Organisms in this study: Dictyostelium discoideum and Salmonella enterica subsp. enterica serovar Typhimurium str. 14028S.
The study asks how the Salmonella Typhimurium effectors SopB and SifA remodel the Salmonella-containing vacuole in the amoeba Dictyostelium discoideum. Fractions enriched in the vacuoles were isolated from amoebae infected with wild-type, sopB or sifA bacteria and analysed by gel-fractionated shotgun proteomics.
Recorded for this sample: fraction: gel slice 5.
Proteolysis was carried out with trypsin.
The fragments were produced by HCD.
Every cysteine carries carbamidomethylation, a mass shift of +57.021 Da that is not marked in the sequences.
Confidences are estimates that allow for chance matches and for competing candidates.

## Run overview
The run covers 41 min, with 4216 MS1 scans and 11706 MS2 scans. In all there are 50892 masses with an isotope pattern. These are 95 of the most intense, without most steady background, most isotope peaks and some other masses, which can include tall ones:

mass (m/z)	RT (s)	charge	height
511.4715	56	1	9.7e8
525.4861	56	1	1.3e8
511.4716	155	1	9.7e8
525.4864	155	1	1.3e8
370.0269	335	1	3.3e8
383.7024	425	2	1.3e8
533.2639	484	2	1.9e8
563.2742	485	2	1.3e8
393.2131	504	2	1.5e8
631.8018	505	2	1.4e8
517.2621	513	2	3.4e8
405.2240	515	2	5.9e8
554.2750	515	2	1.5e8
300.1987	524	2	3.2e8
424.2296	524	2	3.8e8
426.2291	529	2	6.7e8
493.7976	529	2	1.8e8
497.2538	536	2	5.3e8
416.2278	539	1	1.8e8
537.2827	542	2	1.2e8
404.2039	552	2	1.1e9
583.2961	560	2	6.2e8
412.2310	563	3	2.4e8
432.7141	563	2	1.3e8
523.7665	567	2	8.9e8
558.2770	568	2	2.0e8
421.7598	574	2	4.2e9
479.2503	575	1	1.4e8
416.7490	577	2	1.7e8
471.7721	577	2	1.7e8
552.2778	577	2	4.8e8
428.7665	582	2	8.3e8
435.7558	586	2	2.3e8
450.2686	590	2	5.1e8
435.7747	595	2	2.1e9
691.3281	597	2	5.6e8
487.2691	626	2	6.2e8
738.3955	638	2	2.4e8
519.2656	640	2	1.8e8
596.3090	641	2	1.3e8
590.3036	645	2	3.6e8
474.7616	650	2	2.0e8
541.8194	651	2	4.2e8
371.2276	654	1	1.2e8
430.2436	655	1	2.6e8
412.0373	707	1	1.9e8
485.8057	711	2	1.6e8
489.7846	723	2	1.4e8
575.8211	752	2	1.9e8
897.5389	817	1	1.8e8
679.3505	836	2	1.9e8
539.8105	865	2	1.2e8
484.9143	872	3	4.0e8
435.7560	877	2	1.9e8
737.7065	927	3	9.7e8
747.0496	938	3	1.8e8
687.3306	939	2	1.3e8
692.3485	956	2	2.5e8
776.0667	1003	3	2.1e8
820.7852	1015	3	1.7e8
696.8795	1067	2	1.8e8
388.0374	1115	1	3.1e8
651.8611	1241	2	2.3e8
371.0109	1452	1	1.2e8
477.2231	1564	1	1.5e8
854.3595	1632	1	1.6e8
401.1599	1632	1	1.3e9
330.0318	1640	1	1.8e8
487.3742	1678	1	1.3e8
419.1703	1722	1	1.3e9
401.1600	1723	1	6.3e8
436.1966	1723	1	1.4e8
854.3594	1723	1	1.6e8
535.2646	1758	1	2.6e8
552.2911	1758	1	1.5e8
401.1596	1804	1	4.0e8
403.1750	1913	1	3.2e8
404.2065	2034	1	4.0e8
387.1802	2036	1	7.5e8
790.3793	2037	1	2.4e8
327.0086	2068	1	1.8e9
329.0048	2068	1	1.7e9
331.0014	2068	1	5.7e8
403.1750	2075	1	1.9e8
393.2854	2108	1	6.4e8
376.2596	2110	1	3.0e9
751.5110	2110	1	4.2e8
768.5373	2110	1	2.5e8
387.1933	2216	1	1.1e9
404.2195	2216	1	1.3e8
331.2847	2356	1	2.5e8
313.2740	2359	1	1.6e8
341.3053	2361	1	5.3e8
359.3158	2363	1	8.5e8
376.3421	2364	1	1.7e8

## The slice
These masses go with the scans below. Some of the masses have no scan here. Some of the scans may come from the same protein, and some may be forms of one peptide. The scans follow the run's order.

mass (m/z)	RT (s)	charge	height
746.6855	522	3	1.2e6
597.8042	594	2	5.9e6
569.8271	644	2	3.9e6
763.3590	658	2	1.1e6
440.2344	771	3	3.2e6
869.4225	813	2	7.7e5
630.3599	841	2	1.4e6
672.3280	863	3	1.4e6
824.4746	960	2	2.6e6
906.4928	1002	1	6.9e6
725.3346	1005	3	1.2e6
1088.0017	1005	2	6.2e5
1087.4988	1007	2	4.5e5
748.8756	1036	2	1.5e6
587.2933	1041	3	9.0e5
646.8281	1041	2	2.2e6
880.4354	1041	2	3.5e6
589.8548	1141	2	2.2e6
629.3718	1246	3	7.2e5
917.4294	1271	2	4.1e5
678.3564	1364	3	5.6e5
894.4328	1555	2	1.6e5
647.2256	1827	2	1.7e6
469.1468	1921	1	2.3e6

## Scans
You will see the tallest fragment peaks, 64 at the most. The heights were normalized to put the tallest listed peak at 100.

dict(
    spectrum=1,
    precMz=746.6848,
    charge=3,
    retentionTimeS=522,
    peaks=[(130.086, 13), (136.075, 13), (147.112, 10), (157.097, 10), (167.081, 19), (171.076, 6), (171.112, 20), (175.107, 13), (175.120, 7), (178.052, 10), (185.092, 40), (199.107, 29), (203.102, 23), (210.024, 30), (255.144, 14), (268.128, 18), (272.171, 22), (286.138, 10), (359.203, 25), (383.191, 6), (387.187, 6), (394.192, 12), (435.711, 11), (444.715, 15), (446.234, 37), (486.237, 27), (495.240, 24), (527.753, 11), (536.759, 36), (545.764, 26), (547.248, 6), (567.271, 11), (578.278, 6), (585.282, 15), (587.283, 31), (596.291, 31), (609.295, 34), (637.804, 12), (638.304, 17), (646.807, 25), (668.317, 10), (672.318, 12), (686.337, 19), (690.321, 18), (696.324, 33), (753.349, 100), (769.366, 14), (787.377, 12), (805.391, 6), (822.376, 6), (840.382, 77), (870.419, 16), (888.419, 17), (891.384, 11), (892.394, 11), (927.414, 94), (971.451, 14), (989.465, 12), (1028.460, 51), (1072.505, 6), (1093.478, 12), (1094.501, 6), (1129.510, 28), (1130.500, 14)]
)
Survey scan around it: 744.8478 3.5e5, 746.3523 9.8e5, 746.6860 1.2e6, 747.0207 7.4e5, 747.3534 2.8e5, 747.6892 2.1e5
Identified fragments: {"y1 +R": 175.12, "y2 +P": 272.17, "y3 +S": 359.20, "y4 +S": 446.23, "y5 +Y": 609.30, "y6 +S": 696.32, "y7 +G": 753.35, "y8 +S": 840.38, "y9 +S": 927.41, "y10 +T": 1028.46, "y11 +T": 1129.51, "b2 +TP": 199.11, "b8": 805.39, "y2-NH3": 255.14, "y8-H2O": 822.38, "b4-H2O": 383.19, "b6-H2O": 585.28, "b7-H2O": 686.34, "b8-H2O": 787.38, "a2": 171.11, "SP-CO internal": 157.10, "SP-H2O internal": 167.08, "TT-CO internal": 175.11, "SP internal": 185.09, "TT internal": 203.10, "Y immonium": 136.08}
Likeliest peptide: TPTTTTTTTTTTTSSGSYSSPR isolated at M+1
Match confidence: 0.99

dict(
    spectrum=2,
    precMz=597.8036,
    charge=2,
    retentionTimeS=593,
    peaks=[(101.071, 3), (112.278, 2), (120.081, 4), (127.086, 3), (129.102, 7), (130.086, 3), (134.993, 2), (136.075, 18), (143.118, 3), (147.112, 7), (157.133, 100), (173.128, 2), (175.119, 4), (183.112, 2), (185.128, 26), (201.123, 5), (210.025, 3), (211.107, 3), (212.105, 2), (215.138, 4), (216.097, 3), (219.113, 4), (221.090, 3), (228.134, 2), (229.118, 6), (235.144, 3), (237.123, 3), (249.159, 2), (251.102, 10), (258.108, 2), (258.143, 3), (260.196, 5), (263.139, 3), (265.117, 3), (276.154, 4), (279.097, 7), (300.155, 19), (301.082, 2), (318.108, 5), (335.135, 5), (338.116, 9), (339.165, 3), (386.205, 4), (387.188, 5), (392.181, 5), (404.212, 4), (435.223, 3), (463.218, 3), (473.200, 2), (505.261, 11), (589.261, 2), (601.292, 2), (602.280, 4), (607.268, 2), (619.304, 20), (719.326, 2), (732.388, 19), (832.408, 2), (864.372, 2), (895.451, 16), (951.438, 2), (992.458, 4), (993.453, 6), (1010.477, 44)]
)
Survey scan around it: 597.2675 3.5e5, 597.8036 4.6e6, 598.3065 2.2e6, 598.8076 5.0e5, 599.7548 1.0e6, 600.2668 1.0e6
Identified fragments: {"y1 +K": 147.11, "y2 +E": 276.15, "y3 +Q": 404.21, "y4 +T": 505.26, "y5 +N": 619.30, "y6 +L": 732.39, "y7 +Y": 895.45, "y8 +D": 1010.48, "b2 +AI": 185.13, "b3 +D": 300.16, "b4 +Y": 463.22, "y1-H2O": 129.10, "y1-NH3": 130.09, "y2-H2O": 258.14, "y3-H2O": 386.21, "y3-NH3": 387.19, "y5-H2O": 601.29, "y5-NH3": 602.28, "y8-H2O": 992.46, "y8-NH3": 993.45, "a2": 157.13, "a4": 435.22, "ID-CO internal": 201.12, "NT internal": 216.10, "LN internal": 228.13, "ID internal": 229.12, "DY-CO internal": 251.10, "QE internal": 258.11, "DY internal": 279.10, "IDY internal": 392.18, "NTQE internal": 473.20, "Q immonium": 101.07, "Y immonium": 136.08}
Likeliest peptide: AIDYLNTQEK
Match confidence: 0.99

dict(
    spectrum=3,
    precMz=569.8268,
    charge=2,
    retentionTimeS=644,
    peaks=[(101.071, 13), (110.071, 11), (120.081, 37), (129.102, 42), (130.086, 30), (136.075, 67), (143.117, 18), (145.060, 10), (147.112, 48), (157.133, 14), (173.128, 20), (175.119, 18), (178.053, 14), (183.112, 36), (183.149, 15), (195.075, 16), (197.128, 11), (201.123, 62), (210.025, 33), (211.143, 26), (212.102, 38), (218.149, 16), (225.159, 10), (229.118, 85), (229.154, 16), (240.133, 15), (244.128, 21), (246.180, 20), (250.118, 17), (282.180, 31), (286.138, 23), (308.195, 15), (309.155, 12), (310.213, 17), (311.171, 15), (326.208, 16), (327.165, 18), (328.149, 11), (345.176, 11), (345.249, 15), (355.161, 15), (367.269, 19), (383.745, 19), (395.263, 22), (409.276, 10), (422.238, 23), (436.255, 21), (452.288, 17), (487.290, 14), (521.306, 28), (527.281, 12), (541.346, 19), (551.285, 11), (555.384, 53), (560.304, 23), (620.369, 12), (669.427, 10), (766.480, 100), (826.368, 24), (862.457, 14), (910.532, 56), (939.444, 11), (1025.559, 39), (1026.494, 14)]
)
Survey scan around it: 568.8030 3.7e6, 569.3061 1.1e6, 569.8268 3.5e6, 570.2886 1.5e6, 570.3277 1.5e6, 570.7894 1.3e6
Identified fragments: {"y1 +K": 147.11, "y2 +V": 246.18, "y3 +V": 345.25, "y5 +PL": 555.38, "y6 +N": 669.43, "y7 +P": 766.48, "y7 2+": 383.75, "y9 +GS": 910.53, "y10 +D": 1025.56, "b2 +LD": 229.12, "b3 +G": 286.14, "y1-H2O": 129.10, "y1-NH3": 130.09, "y2-NH3": 229.15, "b4-H2O": 355.16, "a2": 201.12, "PNP internal": 309.16, "PLV internal": 310.21, "PLVV internal": 409.28, "PNPL internal": 422.24, "PNPLV internal": 521.31}
Likeliest peptide: LDGSPNPLVVK
Match confidence: 0.99

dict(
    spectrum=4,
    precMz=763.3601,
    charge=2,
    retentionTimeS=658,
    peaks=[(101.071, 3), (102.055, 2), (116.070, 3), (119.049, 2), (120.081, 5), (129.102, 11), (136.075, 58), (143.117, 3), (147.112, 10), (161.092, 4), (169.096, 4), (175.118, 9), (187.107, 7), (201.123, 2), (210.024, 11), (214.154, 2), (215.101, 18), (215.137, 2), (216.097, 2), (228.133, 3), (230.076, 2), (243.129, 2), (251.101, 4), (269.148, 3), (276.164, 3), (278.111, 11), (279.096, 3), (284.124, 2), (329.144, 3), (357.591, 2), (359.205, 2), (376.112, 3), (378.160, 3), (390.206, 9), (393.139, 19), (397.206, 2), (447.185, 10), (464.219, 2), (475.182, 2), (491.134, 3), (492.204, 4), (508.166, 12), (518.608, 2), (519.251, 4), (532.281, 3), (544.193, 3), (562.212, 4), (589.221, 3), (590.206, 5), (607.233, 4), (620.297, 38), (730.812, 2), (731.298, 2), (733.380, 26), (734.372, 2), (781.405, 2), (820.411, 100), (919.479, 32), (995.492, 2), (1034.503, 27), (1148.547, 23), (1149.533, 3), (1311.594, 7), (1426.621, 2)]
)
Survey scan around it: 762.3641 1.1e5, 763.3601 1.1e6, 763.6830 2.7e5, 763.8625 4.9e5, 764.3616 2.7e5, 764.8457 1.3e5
Identified fragments: {"y1 +R": 175.12, "y2 +T": 276.16, "y3 +N": 390.21, "y4 +E": 519.25, "y5 +T": 620.30, "y6 +I": 733.38, "y7 +S": 820.41, "y8 +V": 919.48, "y9 +D": 1034.50, "y10 +N": 1148.55, "y11 +Y": 1311.59, "y12 +D": 1426.62, "b2 +VD": 215.10, "b3 +Y": 378.16, "b4 +N": 492.20, "b5 +D": 607.23, "b4-NH3": 475.18, "b5-H2O": 589.22, "b5-NH3": 590.21, "a2": 187.11, "SI internal": 201.12, "IT internal": 215.14, "NT internal": 216.10, "ND internal": 230.08, "DY-CO internal": 251.10, "YN internal": 278.11, "DY internal": 279.10, "NDV internal": 329.14, "DYN internal": 393.14, "DYND internal": 508.17, "E immonium": 102.06, "Y immonium": 136.08}
Likeliest peptide: VDYNDVSITENTR
Match confidence: 0.99

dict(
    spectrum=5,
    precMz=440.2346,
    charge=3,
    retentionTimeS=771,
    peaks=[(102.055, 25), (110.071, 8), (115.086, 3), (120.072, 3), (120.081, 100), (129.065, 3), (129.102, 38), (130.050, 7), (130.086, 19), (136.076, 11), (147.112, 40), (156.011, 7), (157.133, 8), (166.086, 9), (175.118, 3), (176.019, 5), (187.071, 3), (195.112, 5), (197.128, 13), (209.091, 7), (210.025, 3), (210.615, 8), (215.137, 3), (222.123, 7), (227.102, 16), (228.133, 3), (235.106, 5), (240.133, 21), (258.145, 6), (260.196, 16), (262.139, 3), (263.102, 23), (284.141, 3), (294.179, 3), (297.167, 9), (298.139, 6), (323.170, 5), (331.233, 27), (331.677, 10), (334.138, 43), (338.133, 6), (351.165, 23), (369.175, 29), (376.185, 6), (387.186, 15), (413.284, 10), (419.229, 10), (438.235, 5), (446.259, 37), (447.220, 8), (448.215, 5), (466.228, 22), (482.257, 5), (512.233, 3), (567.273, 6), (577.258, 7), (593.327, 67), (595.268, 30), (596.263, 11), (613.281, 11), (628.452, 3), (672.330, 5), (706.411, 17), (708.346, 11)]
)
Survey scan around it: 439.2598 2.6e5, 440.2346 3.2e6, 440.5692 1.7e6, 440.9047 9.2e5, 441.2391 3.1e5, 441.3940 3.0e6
Identified fragments: {"y1 +K": 147.11, "y2 +I": 260.20, "y3 +A": 331.23, "y4 +D": 446.26, "y5 +F": 593.33, "y5 2+": 297.17, "y6 +I": 706.41, "b2 +EK": 258.15, "b3 +E": 387.19, "b5 +PE": 613.28, "y1-H2O": 129.10, "y1-NH3": 130.09, "b2-H2O": 240.13, "b3-H2O": 369.18, "b4-H2O": 466.23, "b5-H2O": 595.27, "b5-H2O 2+": 298.14, "a1": 102.06, "DA internal": 187.07, "EP-H2O internal": 209.09, "EP internal": 227.10, "FD-CO internal": 235.11, "FD internal": 263.10, "FDA internal": 334.14, "IFD internal": 376.19, "IFDA internal": 447.22, "F immonium": 120.08}
Likeliest peptide: EKEPEIFDAIK
Match confidence: 0.99

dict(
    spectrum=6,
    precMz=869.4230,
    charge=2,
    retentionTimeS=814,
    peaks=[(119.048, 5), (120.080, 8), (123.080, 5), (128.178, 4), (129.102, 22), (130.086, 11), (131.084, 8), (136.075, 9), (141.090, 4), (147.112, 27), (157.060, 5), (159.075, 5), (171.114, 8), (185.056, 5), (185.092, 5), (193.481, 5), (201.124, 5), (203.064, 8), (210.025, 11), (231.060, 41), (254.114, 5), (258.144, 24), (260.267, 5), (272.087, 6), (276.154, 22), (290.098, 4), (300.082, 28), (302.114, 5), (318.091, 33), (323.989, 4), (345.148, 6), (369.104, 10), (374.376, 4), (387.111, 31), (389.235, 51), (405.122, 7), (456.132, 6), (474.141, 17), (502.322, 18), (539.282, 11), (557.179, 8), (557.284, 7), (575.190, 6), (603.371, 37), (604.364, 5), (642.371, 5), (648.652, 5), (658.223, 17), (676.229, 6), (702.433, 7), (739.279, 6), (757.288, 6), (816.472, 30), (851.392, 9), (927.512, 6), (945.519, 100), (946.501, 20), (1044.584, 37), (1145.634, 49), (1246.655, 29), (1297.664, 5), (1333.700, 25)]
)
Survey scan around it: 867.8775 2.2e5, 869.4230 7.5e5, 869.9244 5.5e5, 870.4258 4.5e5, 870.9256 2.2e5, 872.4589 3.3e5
Identified fragments: {"y1 +K": 147.11, "y2 +E": 276.15, "y3 +I": 389.24, "y4 +I": 502.32, "y5 +T": 603.37, "y6 +V": 702.43, "y7 +N": 816.47, "y8 +E": 945.52, "y9 +V": 1044.58, "y10 +T": 1145.63, "y12 +ST": 1333.70, "b2 +DD": 231.06, "b3 +S": 318.09, "b4 +S": 405.12, "y1-H2O": 129.10, "y1-NH3": 130.09, "y2-H2O": 258.14, "y8-H2O": 927.51, "b3-H2O": 300.08, "b4-H2O": 387.11, "b5-H2O": 474.14, "b6-H2O": 575.19, "b7-H2O": 676.23, "a2": 203.06, "a3": 290.10}
Likeliest peptide: DDSSSTTVENVTIIEK
Match confidence: 0.99

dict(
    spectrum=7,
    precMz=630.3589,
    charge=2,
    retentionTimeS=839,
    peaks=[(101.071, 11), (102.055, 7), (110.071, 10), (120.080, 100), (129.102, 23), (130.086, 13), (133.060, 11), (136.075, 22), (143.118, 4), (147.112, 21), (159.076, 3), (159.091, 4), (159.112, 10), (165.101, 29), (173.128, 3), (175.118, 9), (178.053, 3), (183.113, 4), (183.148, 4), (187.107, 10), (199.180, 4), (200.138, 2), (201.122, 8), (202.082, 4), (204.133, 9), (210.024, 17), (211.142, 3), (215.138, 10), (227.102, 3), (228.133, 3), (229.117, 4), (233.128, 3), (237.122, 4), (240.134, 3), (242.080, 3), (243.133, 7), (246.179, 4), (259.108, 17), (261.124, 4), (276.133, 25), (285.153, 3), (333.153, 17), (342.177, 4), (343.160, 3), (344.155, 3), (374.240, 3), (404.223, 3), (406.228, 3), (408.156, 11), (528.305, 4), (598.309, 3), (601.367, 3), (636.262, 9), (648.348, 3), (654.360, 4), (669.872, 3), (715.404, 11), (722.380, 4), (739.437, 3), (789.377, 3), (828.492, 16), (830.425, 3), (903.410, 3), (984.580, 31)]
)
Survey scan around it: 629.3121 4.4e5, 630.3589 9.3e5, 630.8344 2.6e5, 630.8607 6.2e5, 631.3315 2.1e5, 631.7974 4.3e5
Identified fragments: {"y1 +K": 147.11, "y2 +V": 246.18, "y3 +Q": 374.24, "y5 +NL": 601.37, "y6 +N": 715.40, "y7 +L": 828.49, "y9 +GV": 984.58, "b2 +FQ": 276.13, "b3 +G": 333.15, "y1-H2O": 129.10, "y1-NH3": 130.09, "b2-NH3": 259.11, "LN-CO internal": 200.14, "LN internal": 228.13, "QGV internal": 285.15, "LNN internal": 342.18, "Q immonium": 101.07, "F immonium": 120.08}
Likeliest peptide: FQGVLNNLQVK
Match confidence: 0.98

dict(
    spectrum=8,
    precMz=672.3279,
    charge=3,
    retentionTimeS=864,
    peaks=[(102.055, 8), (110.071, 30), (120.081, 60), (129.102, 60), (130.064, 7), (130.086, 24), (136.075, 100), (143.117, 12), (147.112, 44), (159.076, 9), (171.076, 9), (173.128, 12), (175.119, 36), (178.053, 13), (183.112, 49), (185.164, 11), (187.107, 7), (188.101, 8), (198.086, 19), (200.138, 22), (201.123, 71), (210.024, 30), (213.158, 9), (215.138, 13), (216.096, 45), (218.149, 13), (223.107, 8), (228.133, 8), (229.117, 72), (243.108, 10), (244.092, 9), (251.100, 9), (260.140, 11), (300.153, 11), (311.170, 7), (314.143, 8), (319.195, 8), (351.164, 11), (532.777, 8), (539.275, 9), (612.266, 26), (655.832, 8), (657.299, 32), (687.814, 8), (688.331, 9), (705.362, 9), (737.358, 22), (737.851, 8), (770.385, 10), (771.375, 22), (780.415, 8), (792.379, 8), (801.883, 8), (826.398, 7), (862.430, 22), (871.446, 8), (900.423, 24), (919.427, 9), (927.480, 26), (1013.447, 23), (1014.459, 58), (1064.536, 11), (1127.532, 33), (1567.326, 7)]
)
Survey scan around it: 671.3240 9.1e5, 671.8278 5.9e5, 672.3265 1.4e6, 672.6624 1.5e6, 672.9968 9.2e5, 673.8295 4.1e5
Identified fragments: {"y1 +K": 147.11, "y2 +A": 218.15, "y3 +T": 319.20, "y5 +GY": 539.28, "y7 +IQ": 780.42, "y8 +F": 927.48, "y9 +H": 1064.54, "y9 2+": 532.78, "y11 2+ +M[Oxidation]Y": 687.81, "y12 2+ +V": 737.36, "b2 +LD": 229.12, "b3 +A": 300.15, "y1-H2O": 129.10, "y1-NH3": 130.09, "y2-H2O": 200.14, "y12-CH4SO 2+": 705.36, "y13-H2O 2+": 792.38, "a2": 201.12, "ANQ internal": 314.14, "H immonium": 110.07, "F immonium": 120.08, "Y immonium": 136.08}
Likeliest peptide: LDANQVM[Oxidation]YHFIQGYTAK
Match confidence: 0.99

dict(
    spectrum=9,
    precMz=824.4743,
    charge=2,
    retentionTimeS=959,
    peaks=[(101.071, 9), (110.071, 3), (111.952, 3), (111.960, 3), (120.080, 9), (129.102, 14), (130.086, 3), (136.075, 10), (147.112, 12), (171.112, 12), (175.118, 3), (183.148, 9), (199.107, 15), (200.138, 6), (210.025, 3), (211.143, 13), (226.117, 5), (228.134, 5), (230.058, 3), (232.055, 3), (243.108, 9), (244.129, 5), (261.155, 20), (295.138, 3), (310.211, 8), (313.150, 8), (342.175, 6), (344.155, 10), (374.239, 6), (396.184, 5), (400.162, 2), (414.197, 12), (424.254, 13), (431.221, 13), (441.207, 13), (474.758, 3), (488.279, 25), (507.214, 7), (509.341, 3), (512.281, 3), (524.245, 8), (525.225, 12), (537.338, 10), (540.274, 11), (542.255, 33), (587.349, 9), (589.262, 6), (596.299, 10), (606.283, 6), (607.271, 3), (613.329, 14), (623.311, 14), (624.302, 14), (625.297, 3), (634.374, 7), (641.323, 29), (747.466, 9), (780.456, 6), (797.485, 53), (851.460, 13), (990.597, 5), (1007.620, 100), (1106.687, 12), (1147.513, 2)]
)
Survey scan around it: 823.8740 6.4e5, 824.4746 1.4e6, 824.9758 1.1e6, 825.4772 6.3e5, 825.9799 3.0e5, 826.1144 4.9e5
Identified fragments: {"y1 +K": 147.11, "y2 +N": 261.16, "y3 +I": 374.24, "y4 +N": 488.28, "y5 +V": 587.35, "y7 +PL": 797.49, "y9 +PI": 1007.62, "y10 +V": 1106.69, "b2 +TP": 199.11, "b4 +TN": 414.20, "b5 +Q": 542.26, "b6 +V": 641.32, "b8 +PI": 851.46, "y1-H2O": 129.10, "y1-NH3": 130.09, "y2-NH3": 244.13, "y7-NH3": 780.46, "y9-NH3": 990.60, "b4-H2O": 396.18, "b5-H2O": 524.25, "b5-NH3": 525.23, "b6-H2O": 623.31, "b6-NH3": 624.30, "a2": 171.11, "a6": 613.33, "PI-CO internal": 183.15, "QV-CO internal": 200.14, "PI internal": 211.14, "QV internal": 228.13, "NQ internal": 243.11, "PTN-H2O internal": 295.14, "VPI internal": 310.21, "PTN internal": 313.15, "NQV internal": 342.18, "TNQ internal": 344.16, "PLVN internal": 424.25, "PTNQ internal": 441.21, "PLVNI internal": 537.34, "PTNQV internal": 540.27, "Q immonium": 101.07}
Likeliest peptide: TPTNQVPIPLVNINK
Match confidence: 0.95

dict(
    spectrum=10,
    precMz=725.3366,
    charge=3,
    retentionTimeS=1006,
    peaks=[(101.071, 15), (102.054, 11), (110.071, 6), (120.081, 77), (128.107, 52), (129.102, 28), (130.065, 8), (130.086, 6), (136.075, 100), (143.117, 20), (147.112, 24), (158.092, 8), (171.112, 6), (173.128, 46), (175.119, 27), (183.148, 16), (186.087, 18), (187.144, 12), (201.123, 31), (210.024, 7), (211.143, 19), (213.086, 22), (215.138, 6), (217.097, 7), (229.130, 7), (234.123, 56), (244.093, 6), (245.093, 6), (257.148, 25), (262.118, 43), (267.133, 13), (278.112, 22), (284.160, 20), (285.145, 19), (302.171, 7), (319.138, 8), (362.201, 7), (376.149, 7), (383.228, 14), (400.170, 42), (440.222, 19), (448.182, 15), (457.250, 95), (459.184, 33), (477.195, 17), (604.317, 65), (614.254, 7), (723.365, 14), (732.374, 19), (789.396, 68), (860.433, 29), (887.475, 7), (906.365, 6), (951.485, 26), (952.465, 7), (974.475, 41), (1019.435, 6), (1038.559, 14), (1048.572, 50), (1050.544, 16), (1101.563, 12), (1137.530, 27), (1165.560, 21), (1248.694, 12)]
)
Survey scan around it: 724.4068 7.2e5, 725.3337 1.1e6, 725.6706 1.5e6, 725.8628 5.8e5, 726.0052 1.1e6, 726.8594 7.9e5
Identified fragments: {"y1 +R": 175.12, "y4 +PAN": 457.25, "y4 2+": 229.13, "y5 +F": 604.32, "y6 +Q": 732.37, "y7 +G": 789.40, "y8 +A": 860.43, "y9 +N": 974.48, "y10 +Y": 1137.53, "b2 +NF": 262.12, "b3 +G": 319.14, "b4 +E": 448.18, "y1-NH3": 158.09, "y4-NH3": 440.22, "b2-NH3": 245.09, "b8-H2O": 906.37, "b9-H2O": 1019.44, "a2": 234.12, "NA internal": 186.09, "TI-CO internal": 187.14, "PD internal": 213.09, "TI internal": 215.14, "YN internal": 278.11, "PDY internal": 376.15, "PDYT internal": 477.20, "Q immonium": 101.07, "E immonium": 102.05, "F immonium": 120.08, "Y immonium": 136.08}
Likeliest peptide: NFGEPDYTIYNAGQFPANR
Match confidence: 0.99

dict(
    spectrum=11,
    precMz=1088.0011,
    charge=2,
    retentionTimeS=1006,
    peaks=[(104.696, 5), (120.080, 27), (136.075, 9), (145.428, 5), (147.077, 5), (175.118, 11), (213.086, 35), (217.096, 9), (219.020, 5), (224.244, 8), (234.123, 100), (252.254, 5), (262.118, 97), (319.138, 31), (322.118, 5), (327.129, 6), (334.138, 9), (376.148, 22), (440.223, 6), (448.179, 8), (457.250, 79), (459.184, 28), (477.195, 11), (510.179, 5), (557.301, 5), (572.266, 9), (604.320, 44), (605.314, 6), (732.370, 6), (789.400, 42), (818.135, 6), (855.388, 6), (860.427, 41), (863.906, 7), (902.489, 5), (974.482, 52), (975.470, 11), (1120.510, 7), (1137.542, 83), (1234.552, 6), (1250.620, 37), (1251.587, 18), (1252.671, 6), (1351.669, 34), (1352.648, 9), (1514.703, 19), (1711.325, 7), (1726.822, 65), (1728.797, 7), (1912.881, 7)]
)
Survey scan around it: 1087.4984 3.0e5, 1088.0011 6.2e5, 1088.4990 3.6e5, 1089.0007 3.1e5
Identified fragments: {"y1 +R": 175.12, "y4 +PAN": 457.25, "y5 +F": 604.32, "y6 +Q": 732.37, "y7 +G": 789.40, "y8 +A": 860.43, "y9 +N": 974.48, "y10 +Y": 1137.54, "y11 +I": 1250.62, "y12 +T": 1351.67, "y15 +PDY": 1726.82, "y15 2+": 863.91, "y17 +GE": 1912.88, "b2 +NF": 262.12, "b3 +G": 319.14, "b4 +E": 448.18, "y4-NH3": 440.22, "y10-NH3": 1120.51, "y15-NH3 2+": 855.39, "a2": 234.12, "PD internal": 213.09, "FGE internal": 334.14, "PDY internal": 376.15, "PDYT internal": 477.20, "F immonium": 120.08, "Y immonium": 136.08}
Likeliest peptide: NFGEPDYTIYNAGQFPANR isolated at M+1
Match confidence: 0.99

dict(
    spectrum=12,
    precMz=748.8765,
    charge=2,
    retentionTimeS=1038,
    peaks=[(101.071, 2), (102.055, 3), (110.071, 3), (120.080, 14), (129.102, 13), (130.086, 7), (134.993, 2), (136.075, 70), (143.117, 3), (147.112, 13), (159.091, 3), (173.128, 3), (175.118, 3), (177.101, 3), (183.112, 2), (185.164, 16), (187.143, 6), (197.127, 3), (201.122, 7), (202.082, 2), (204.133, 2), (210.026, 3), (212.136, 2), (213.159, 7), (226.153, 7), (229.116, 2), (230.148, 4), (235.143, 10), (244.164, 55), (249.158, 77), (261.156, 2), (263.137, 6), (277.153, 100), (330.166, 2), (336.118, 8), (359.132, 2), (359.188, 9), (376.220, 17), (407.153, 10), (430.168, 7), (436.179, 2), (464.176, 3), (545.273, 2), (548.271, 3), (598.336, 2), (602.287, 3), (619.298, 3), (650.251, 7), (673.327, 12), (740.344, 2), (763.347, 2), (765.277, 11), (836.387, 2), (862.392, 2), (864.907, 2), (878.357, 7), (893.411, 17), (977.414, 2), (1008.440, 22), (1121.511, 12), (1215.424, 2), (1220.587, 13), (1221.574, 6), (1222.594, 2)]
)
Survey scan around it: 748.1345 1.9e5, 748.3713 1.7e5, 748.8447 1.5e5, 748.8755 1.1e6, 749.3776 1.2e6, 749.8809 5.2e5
Identified fragments: {"y1 +K": 147.11, "y2 +P": 244.16, "y3 +D": 359.19, "y4 +W": 545.27, "y5 +G": 602.29, "y6 +A": 673.33, "y7 +Y": 836.39, "y8 +G": 893.41, "y9 +D": 1008.44, "y10 +I": 1121.51, "y11 +V": 1220.59, "b2 +IY": 277.15, "b3 +V": 376.22, "y1-H2O": 129.10, "y1-NH3": 130.09, "y2-H2O": 226.15, "a2": 249.16, "VI-CO internal": 185.16, "ID-CO internal": 201.12, "VI internal": 213.16, "ID internal": 229.12, "YV-CO internal": 235.14, "YV internal": 263.14, "DGY internal": 336.12, "GWD internal": 359.13, "DGYA internal": 407.15, "AGWD internal": 430.17, "Y immonium": 136.08, "W immonium": 159.09}
Likeliest peptide: IYVIDGYAGWDPK
Match confidence: 0.99

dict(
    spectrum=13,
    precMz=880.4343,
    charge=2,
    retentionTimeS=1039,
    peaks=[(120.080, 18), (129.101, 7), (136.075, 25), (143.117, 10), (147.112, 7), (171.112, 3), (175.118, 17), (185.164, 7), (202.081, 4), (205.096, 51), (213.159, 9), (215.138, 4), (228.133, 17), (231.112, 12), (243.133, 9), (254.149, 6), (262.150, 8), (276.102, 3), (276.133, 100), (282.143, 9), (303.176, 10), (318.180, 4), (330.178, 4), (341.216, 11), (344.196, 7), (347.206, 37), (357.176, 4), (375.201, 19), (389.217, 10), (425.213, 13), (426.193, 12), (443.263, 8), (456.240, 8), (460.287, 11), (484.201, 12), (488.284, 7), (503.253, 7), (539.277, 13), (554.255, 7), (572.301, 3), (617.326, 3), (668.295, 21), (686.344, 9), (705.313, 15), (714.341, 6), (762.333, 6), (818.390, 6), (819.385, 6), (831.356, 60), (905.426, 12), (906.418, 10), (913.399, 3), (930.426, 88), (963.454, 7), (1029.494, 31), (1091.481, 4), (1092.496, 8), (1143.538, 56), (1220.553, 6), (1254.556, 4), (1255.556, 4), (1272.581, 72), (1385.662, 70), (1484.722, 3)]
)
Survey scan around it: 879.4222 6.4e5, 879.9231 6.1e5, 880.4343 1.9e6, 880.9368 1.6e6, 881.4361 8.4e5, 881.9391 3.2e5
Identified fragments: {"y1 +R": 175.12, "y2 +S": 262.15, "y3 +Y": 425.21, "y4 +E": 554.26, "y5 +N": 668.30, "y6 +Y": 831.36, "y7 +V": 930.43, "y8 +V": 1029.49, "y9 +N": 1143.54, "y10 +E": 1272.58, "y11 +L": 1385.66, "y12 +V": 1484.72, "b2 +FG": 205.10, "b3 +A": 276.13, "b4 +V": 375.20, "b5 +L": 488.28, "b6 +E": 617.33, "y7-NH3": 913.40, "y10-NH3": 1255.56, "b7-NH3": 714.34, "a4": 347.21, "a5": 460.29, "AV-CO internal": 143.12, "AV internal": 171.11, "VL-CO internal": 185.16, "VL internal": 213.16, "LE-CO internal": 215.14, "GAV internal": 228.13, "LE internal": 243.13, "GAVL internal": 341.22, "LEN internal": 357.18, "VLEN internal": 456.24, "F immonium": 120.08, "Y immonium": 136.08}
Likeliest peptide: FGAVLENVVYNEYSR
Match confidence: 0.99

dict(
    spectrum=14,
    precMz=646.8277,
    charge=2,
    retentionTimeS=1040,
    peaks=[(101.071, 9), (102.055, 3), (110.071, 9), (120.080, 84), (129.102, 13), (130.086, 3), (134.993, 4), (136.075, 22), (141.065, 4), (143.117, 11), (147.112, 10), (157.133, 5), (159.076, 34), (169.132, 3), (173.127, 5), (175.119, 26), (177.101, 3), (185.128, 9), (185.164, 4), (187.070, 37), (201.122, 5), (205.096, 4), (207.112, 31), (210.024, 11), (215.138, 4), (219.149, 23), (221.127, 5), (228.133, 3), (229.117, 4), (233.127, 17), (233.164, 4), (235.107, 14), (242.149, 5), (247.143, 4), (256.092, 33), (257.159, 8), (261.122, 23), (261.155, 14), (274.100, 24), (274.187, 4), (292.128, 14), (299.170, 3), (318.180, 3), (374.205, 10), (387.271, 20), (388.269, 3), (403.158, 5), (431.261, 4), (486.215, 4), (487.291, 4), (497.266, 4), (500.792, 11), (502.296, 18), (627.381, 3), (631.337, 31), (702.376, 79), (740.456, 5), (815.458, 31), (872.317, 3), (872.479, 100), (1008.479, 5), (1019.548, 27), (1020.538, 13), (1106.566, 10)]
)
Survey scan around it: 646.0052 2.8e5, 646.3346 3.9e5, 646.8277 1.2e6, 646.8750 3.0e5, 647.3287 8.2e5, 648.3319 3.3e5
Identified fragments: {"y1 +R": 175.12, "y2 +V": 274.19, "y3 +I": 387.27, "y4 +D": 502.30, "y5 +E": 631.34, "y6 +A": 702.38, "y7 +L": 815.46, "y8 +G": 872.48, "y9 +F": 1019.55, "y10 +S": 1106.57, "b2 +DA": 187.07, "b3 +S": 274.10, "y2-NH3": 257.16, "b3-H2O": 256.09, "b4-H2O": 403.16, "a2": 159.08, "LA-CO internal": 157.13, "FG-CO internal": 177.10, "LA internal": 185.13, "DI-CO internal": 201.12, "FG internal": 205.10, "SF-CO internal": 207.11, "DI internal": 229.12, "SF internal": 235.11, "GLA internal": 242.15, "SFG internal": 292.13, "FGL internal": 318.18, "E immonium": 102.06, "F immonium": 120.08}
Likeliest peptide: DASFGLAEDIVR
Match confidence: 0.99

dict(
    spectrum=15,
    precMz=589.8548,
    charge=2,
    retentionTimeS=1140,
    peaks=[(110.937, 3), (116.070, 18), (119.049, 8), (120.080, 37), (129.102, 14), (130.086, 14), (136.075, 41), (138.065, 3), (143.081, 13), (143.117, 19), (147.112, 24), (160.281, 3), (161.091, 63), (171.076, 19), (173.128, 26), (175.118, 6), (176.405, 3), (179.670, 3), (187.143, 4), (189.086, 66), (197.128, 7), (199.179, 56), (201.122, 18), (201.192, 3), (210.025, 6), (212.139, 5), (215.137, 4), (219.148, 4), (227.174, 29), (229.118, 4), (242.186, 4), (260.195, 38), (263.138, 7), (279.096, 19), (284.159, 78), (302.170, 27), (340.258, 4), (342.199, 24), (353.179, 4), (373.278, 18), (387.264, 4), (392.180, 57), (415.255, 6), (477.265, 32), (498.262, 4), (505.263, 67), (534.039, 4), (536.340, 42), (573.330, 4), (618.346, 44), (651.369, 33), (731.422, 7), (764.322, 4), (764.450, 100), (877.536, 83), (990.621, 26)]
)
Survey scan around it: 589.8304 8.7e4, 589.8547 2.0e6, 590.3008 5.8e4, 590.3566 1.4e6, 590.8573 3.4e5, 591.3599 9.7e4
Identified fragments: {"y1 +K": 147.11, "y2 +I": 260.20, "y3 +L": 373.28, "y4 +Y": 536.34, "y5 +D": 651.37, "y6 +I": 764.45, "y7 +I": 877.54, "y8 +I": 990.62, "b2 +TS": 189.09, "b3 +I": 302.17, "b4 +I": 415.26, "y1-H2O": 129.10, "y1-NH3": 130.09, "y2-H2O": 242.19, "b2-H2O": 171.08, "b3-H2O": 284.16, "a2": 161.09, "SI-CO internal": 173.13, "II-CO internal": 199.18, "SI internal": 201.12, "II internal": 227.17, "ID internal": 229.12, "DY internal": 279.10, "III internal": 340.26, "IID internal": 342.20, "IDY internal": 392.18, "IIDY internal": 505.26, "Y immonium": 136.08}
Likeliest peptide: TSIIIDYLIK
Match confidence: 0.99

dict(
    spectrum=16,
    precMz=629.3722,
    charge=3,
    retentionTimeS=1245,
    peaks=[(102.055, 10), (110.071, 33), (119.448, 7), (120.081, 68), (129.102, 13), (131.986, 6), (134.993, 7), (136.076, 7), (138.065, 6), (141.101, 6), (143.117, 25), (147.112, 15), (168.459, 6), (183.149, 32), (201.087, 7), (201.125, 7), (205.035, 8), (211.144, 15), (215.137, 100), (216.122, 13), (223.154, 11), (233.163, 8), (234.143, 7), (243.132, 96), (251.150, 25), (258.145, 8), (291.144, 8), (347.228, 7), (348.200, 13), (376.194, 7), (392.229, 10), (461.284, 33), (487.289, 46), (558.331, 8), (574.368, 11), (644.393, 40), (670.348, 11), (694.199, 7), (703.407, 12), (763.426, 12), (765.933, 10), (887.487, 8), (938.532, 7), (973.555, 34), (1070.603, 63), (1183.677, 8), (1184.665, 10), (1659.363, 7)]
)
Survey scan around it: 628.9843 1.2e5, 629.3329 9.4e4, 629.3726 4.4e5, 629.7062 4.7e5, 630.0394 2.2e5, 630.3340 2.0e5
Identified fragments: {"y1 +K": 147.11, "y2 +S": 234.14, "y3 +L": 347.23, "y6 +PTV": 644.39, "y9 +TLD": 973.56, "y9 2+": 487.29, "y10 +P": 1070.60, "y11 +L": 1183.68, "y14 2+ +PLH": 765.93, "b2 +IE": 243.13, "b6": 703.41, "y1-H2O": 129.10, "a2": 215.14, "LP-CO internal": 183.15, "LP internal": 211.14, "LH-CO internal": 223.15, "LH internal": 251.15, "PLH internal": 348.20, "LPLH internal": 461.28, "E immonium": 102.06, "H immonium": 110.07}
Likeliest peptide: IELPLHLPTLDPTVLSK
Match confidence: 0.98

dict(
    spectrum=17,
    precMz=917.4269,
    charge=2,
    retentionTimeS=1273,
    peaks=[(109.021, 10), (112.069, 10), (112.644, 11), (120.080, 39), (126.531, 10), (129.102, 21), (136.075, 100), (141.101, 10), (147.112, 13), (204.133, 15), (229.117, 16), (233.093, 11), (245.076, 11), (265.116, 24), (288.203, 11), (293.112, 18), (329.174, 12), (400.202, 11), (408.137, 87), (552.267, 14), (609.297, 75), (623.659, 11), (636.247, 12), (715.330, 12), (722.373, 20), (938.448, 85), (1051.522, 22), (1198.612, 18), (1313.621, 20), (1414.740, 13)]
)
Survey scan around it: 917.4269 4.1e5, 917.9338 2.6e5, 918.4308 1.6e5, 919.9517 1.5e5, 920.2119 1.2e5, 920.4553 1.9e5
Identified fragments: {"y1 +K": 147.11, "y2 +G": 204.13, "y6": 552.27, "y7 +G": 609.30, "y8 +I": 722.37, "y10 +SE": 938.45, "y11 +I": 1051.52, "y12 +F": 1198.61, "y13 +D": 1313.62, "b2 +YE": 293.11, "b3 +D": 408.14, "b5 +LD": 636.25, "y1-H2O": 129.10, "a2": 265.12, "DL internal": 229.12, "ED internal": 245.08, "F immonium": 120.08, "Y immonium": 136.08}
Likeliest peptide: YEDLDFISEIGSGGFGK
Match confidence: 0.99

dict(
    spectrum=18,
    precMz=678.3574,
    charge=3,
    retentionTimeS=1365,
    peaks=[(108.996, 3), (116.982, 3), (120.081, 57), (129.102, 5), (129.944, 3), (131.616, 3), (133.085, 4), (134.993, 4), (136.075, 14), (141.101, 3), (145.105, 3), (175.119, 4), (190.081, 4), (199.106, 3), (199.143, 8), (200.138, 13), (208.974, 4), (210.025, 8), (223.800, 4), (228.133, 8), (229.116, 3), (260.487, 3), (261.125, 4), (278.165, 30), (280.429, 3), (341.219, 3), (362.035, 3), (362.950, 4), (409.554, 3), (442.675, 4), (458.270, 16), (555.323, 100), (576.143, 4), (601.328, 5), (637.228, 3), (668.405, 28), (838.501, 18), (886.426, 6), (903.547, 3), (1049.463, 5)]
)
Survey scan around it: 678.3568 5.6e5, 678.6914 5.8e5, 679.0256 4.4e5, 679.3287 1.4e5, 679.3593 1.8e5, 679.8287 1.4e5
Identified fragments: {"y1 +R": 175.12, "y4 +PVS": 458.27, "y5 +P": 555.32, "y5 2+": 278.17, "y6 +L": 668.41, "y8 +GI": 838.50, "b2 +NI": 228.13, "b3 +I": 341.22, "b5 +M[Oxidation]L": 601.33, "a2": 200.14, "IM[Oxidation] internal": 261.13, "F immonium": 120.08}
Likeliest peptide: NIIM[Oxidation]LTCDAFGILPPVSR
Match confidence: 0.90

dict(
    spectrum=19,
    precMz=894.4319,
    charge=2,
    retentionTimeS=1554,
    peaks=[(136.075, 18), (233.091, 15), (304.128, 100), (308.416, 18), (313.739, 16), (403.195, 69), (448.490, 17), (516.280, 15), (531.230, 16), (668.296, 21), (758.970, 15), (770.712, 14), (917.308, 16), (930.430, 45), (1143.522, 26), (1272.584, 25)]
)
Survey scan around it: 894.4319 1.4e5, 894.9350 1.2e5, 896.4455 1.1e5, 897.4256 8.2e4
Against scan 13, this peptide measures about 28.00 Da heavier. The peaks in common include that scan's y5, y7 and y10. Moved by the same mass: scan 13's b2 to 233.09, b3 to 304.13, b4 to 403.20, b5 to 516.28.
Identified fragments: {"y5": 668.30, "y7 +VY": 930.43, "y10 +ENV": 1272.58, "b2 +[Formyl]-FG": 233.09, "b3 +A": 304.13, "b4 +V": 403.20, "b5 +L": 516.28, "Y immonium": 136.08}
Likeliest peptide: [Formyl]-FGAVLENVVYNEYSR
Match confidence: 0.90

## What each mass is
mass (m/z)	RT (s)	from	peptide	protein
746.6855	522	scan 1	TPTTTTTTTTTTTSSGSYSSPR isolated at M+1	Uncharacterized protein (Q54S17)
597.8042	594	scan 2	AIDYLNTQEK	pckA
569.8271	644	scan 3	LDGSPNPLVVK	RNA-binding region RNP-1 domain-containing protein (Q54EJ3)
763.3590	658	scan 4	VDYNDVSITENTR	pckA
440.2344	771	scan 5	EKEPEIFDAIK	pckA
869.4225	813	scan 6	DDSSSTTVENVTIIEK	Uncharacterized protein (Q54S17)
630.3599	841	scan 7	FQGVLNNLQVK	RNA-binding region RNP-1 domain-containing protein (Q54EJ3)
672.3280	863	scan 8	LDANQVM[Oxidation]YHFIQGYTAK	pckA
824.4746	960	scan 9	TPTNQVPIPLVNINK	Uncharacterized protein (Q54S17)
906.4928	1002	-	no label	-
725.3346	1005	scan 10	NFGEPDYTIYNAGQFPANR	pckA
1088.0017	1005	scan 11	NFGEPDYTIYNAGQFPANR isolated at M+1	pckA
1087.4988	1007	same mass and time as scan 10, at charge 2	NFGEPDYTIYNAGQFPANR	pckA
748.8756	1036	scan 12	IYVIDGYAGWDPK	pckA
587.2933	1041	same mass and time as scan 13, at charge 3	FGAVLENVVYNEYSR	pckA
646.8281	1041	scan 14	DASFGLAEDIVR	kinX
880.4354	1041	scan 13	FGAVLENVVYNEYSR	pckA
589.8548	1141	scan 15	TSIIIDYLIK	Uncharacterized protein (Q54S17)
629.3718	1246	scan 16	IELPLHLPTLDPTVLSK	Uncharacterized protein (Q54S17)
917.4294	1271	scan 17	YEDLDFISEIGSGGFGK	kinX
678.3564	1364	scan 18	NIIM[Oxidation]LTCDAFGILPPVSR	pckA
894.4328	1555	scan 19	[Formyl]-FGAVLENVVYNEYSR	pckA
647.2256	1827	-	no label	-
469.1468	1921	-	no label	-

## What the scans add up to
- Scans 1, 6, 9, 15 and 16: 5 peptides of Uncharacterized protein (DDB_G0282713, Q54S17). These scans cover residues 15-31, 183-198, 325-339, 350-359 and 418-439 of its 496 residues.
- Scans 2, 4, 5, 8, 10, 11, 12, 13, 18 and 19: 8 peptides of Phosphoenolpyruvate carboxykinase (ATP) (pckA, Q75JD5). These scans cover residues 123-145, 178-196, 312-337, 339-351 and 373-407 of its 562 residues.
- Scans 3 and 7: 2 peptides of RNA-binding region RNP-1 domain-containing protein (DDB_G0291486, Q54EJ3). These scans cover residues 70-80 and 156-166 of its 489 residues.
- Scans 14 and 17: 2 peptides of Probable serine/threonine-protein kinase kinX (kinX, Q23915). These scans cover residues 19-35 and 226-237 of its 1094 residues.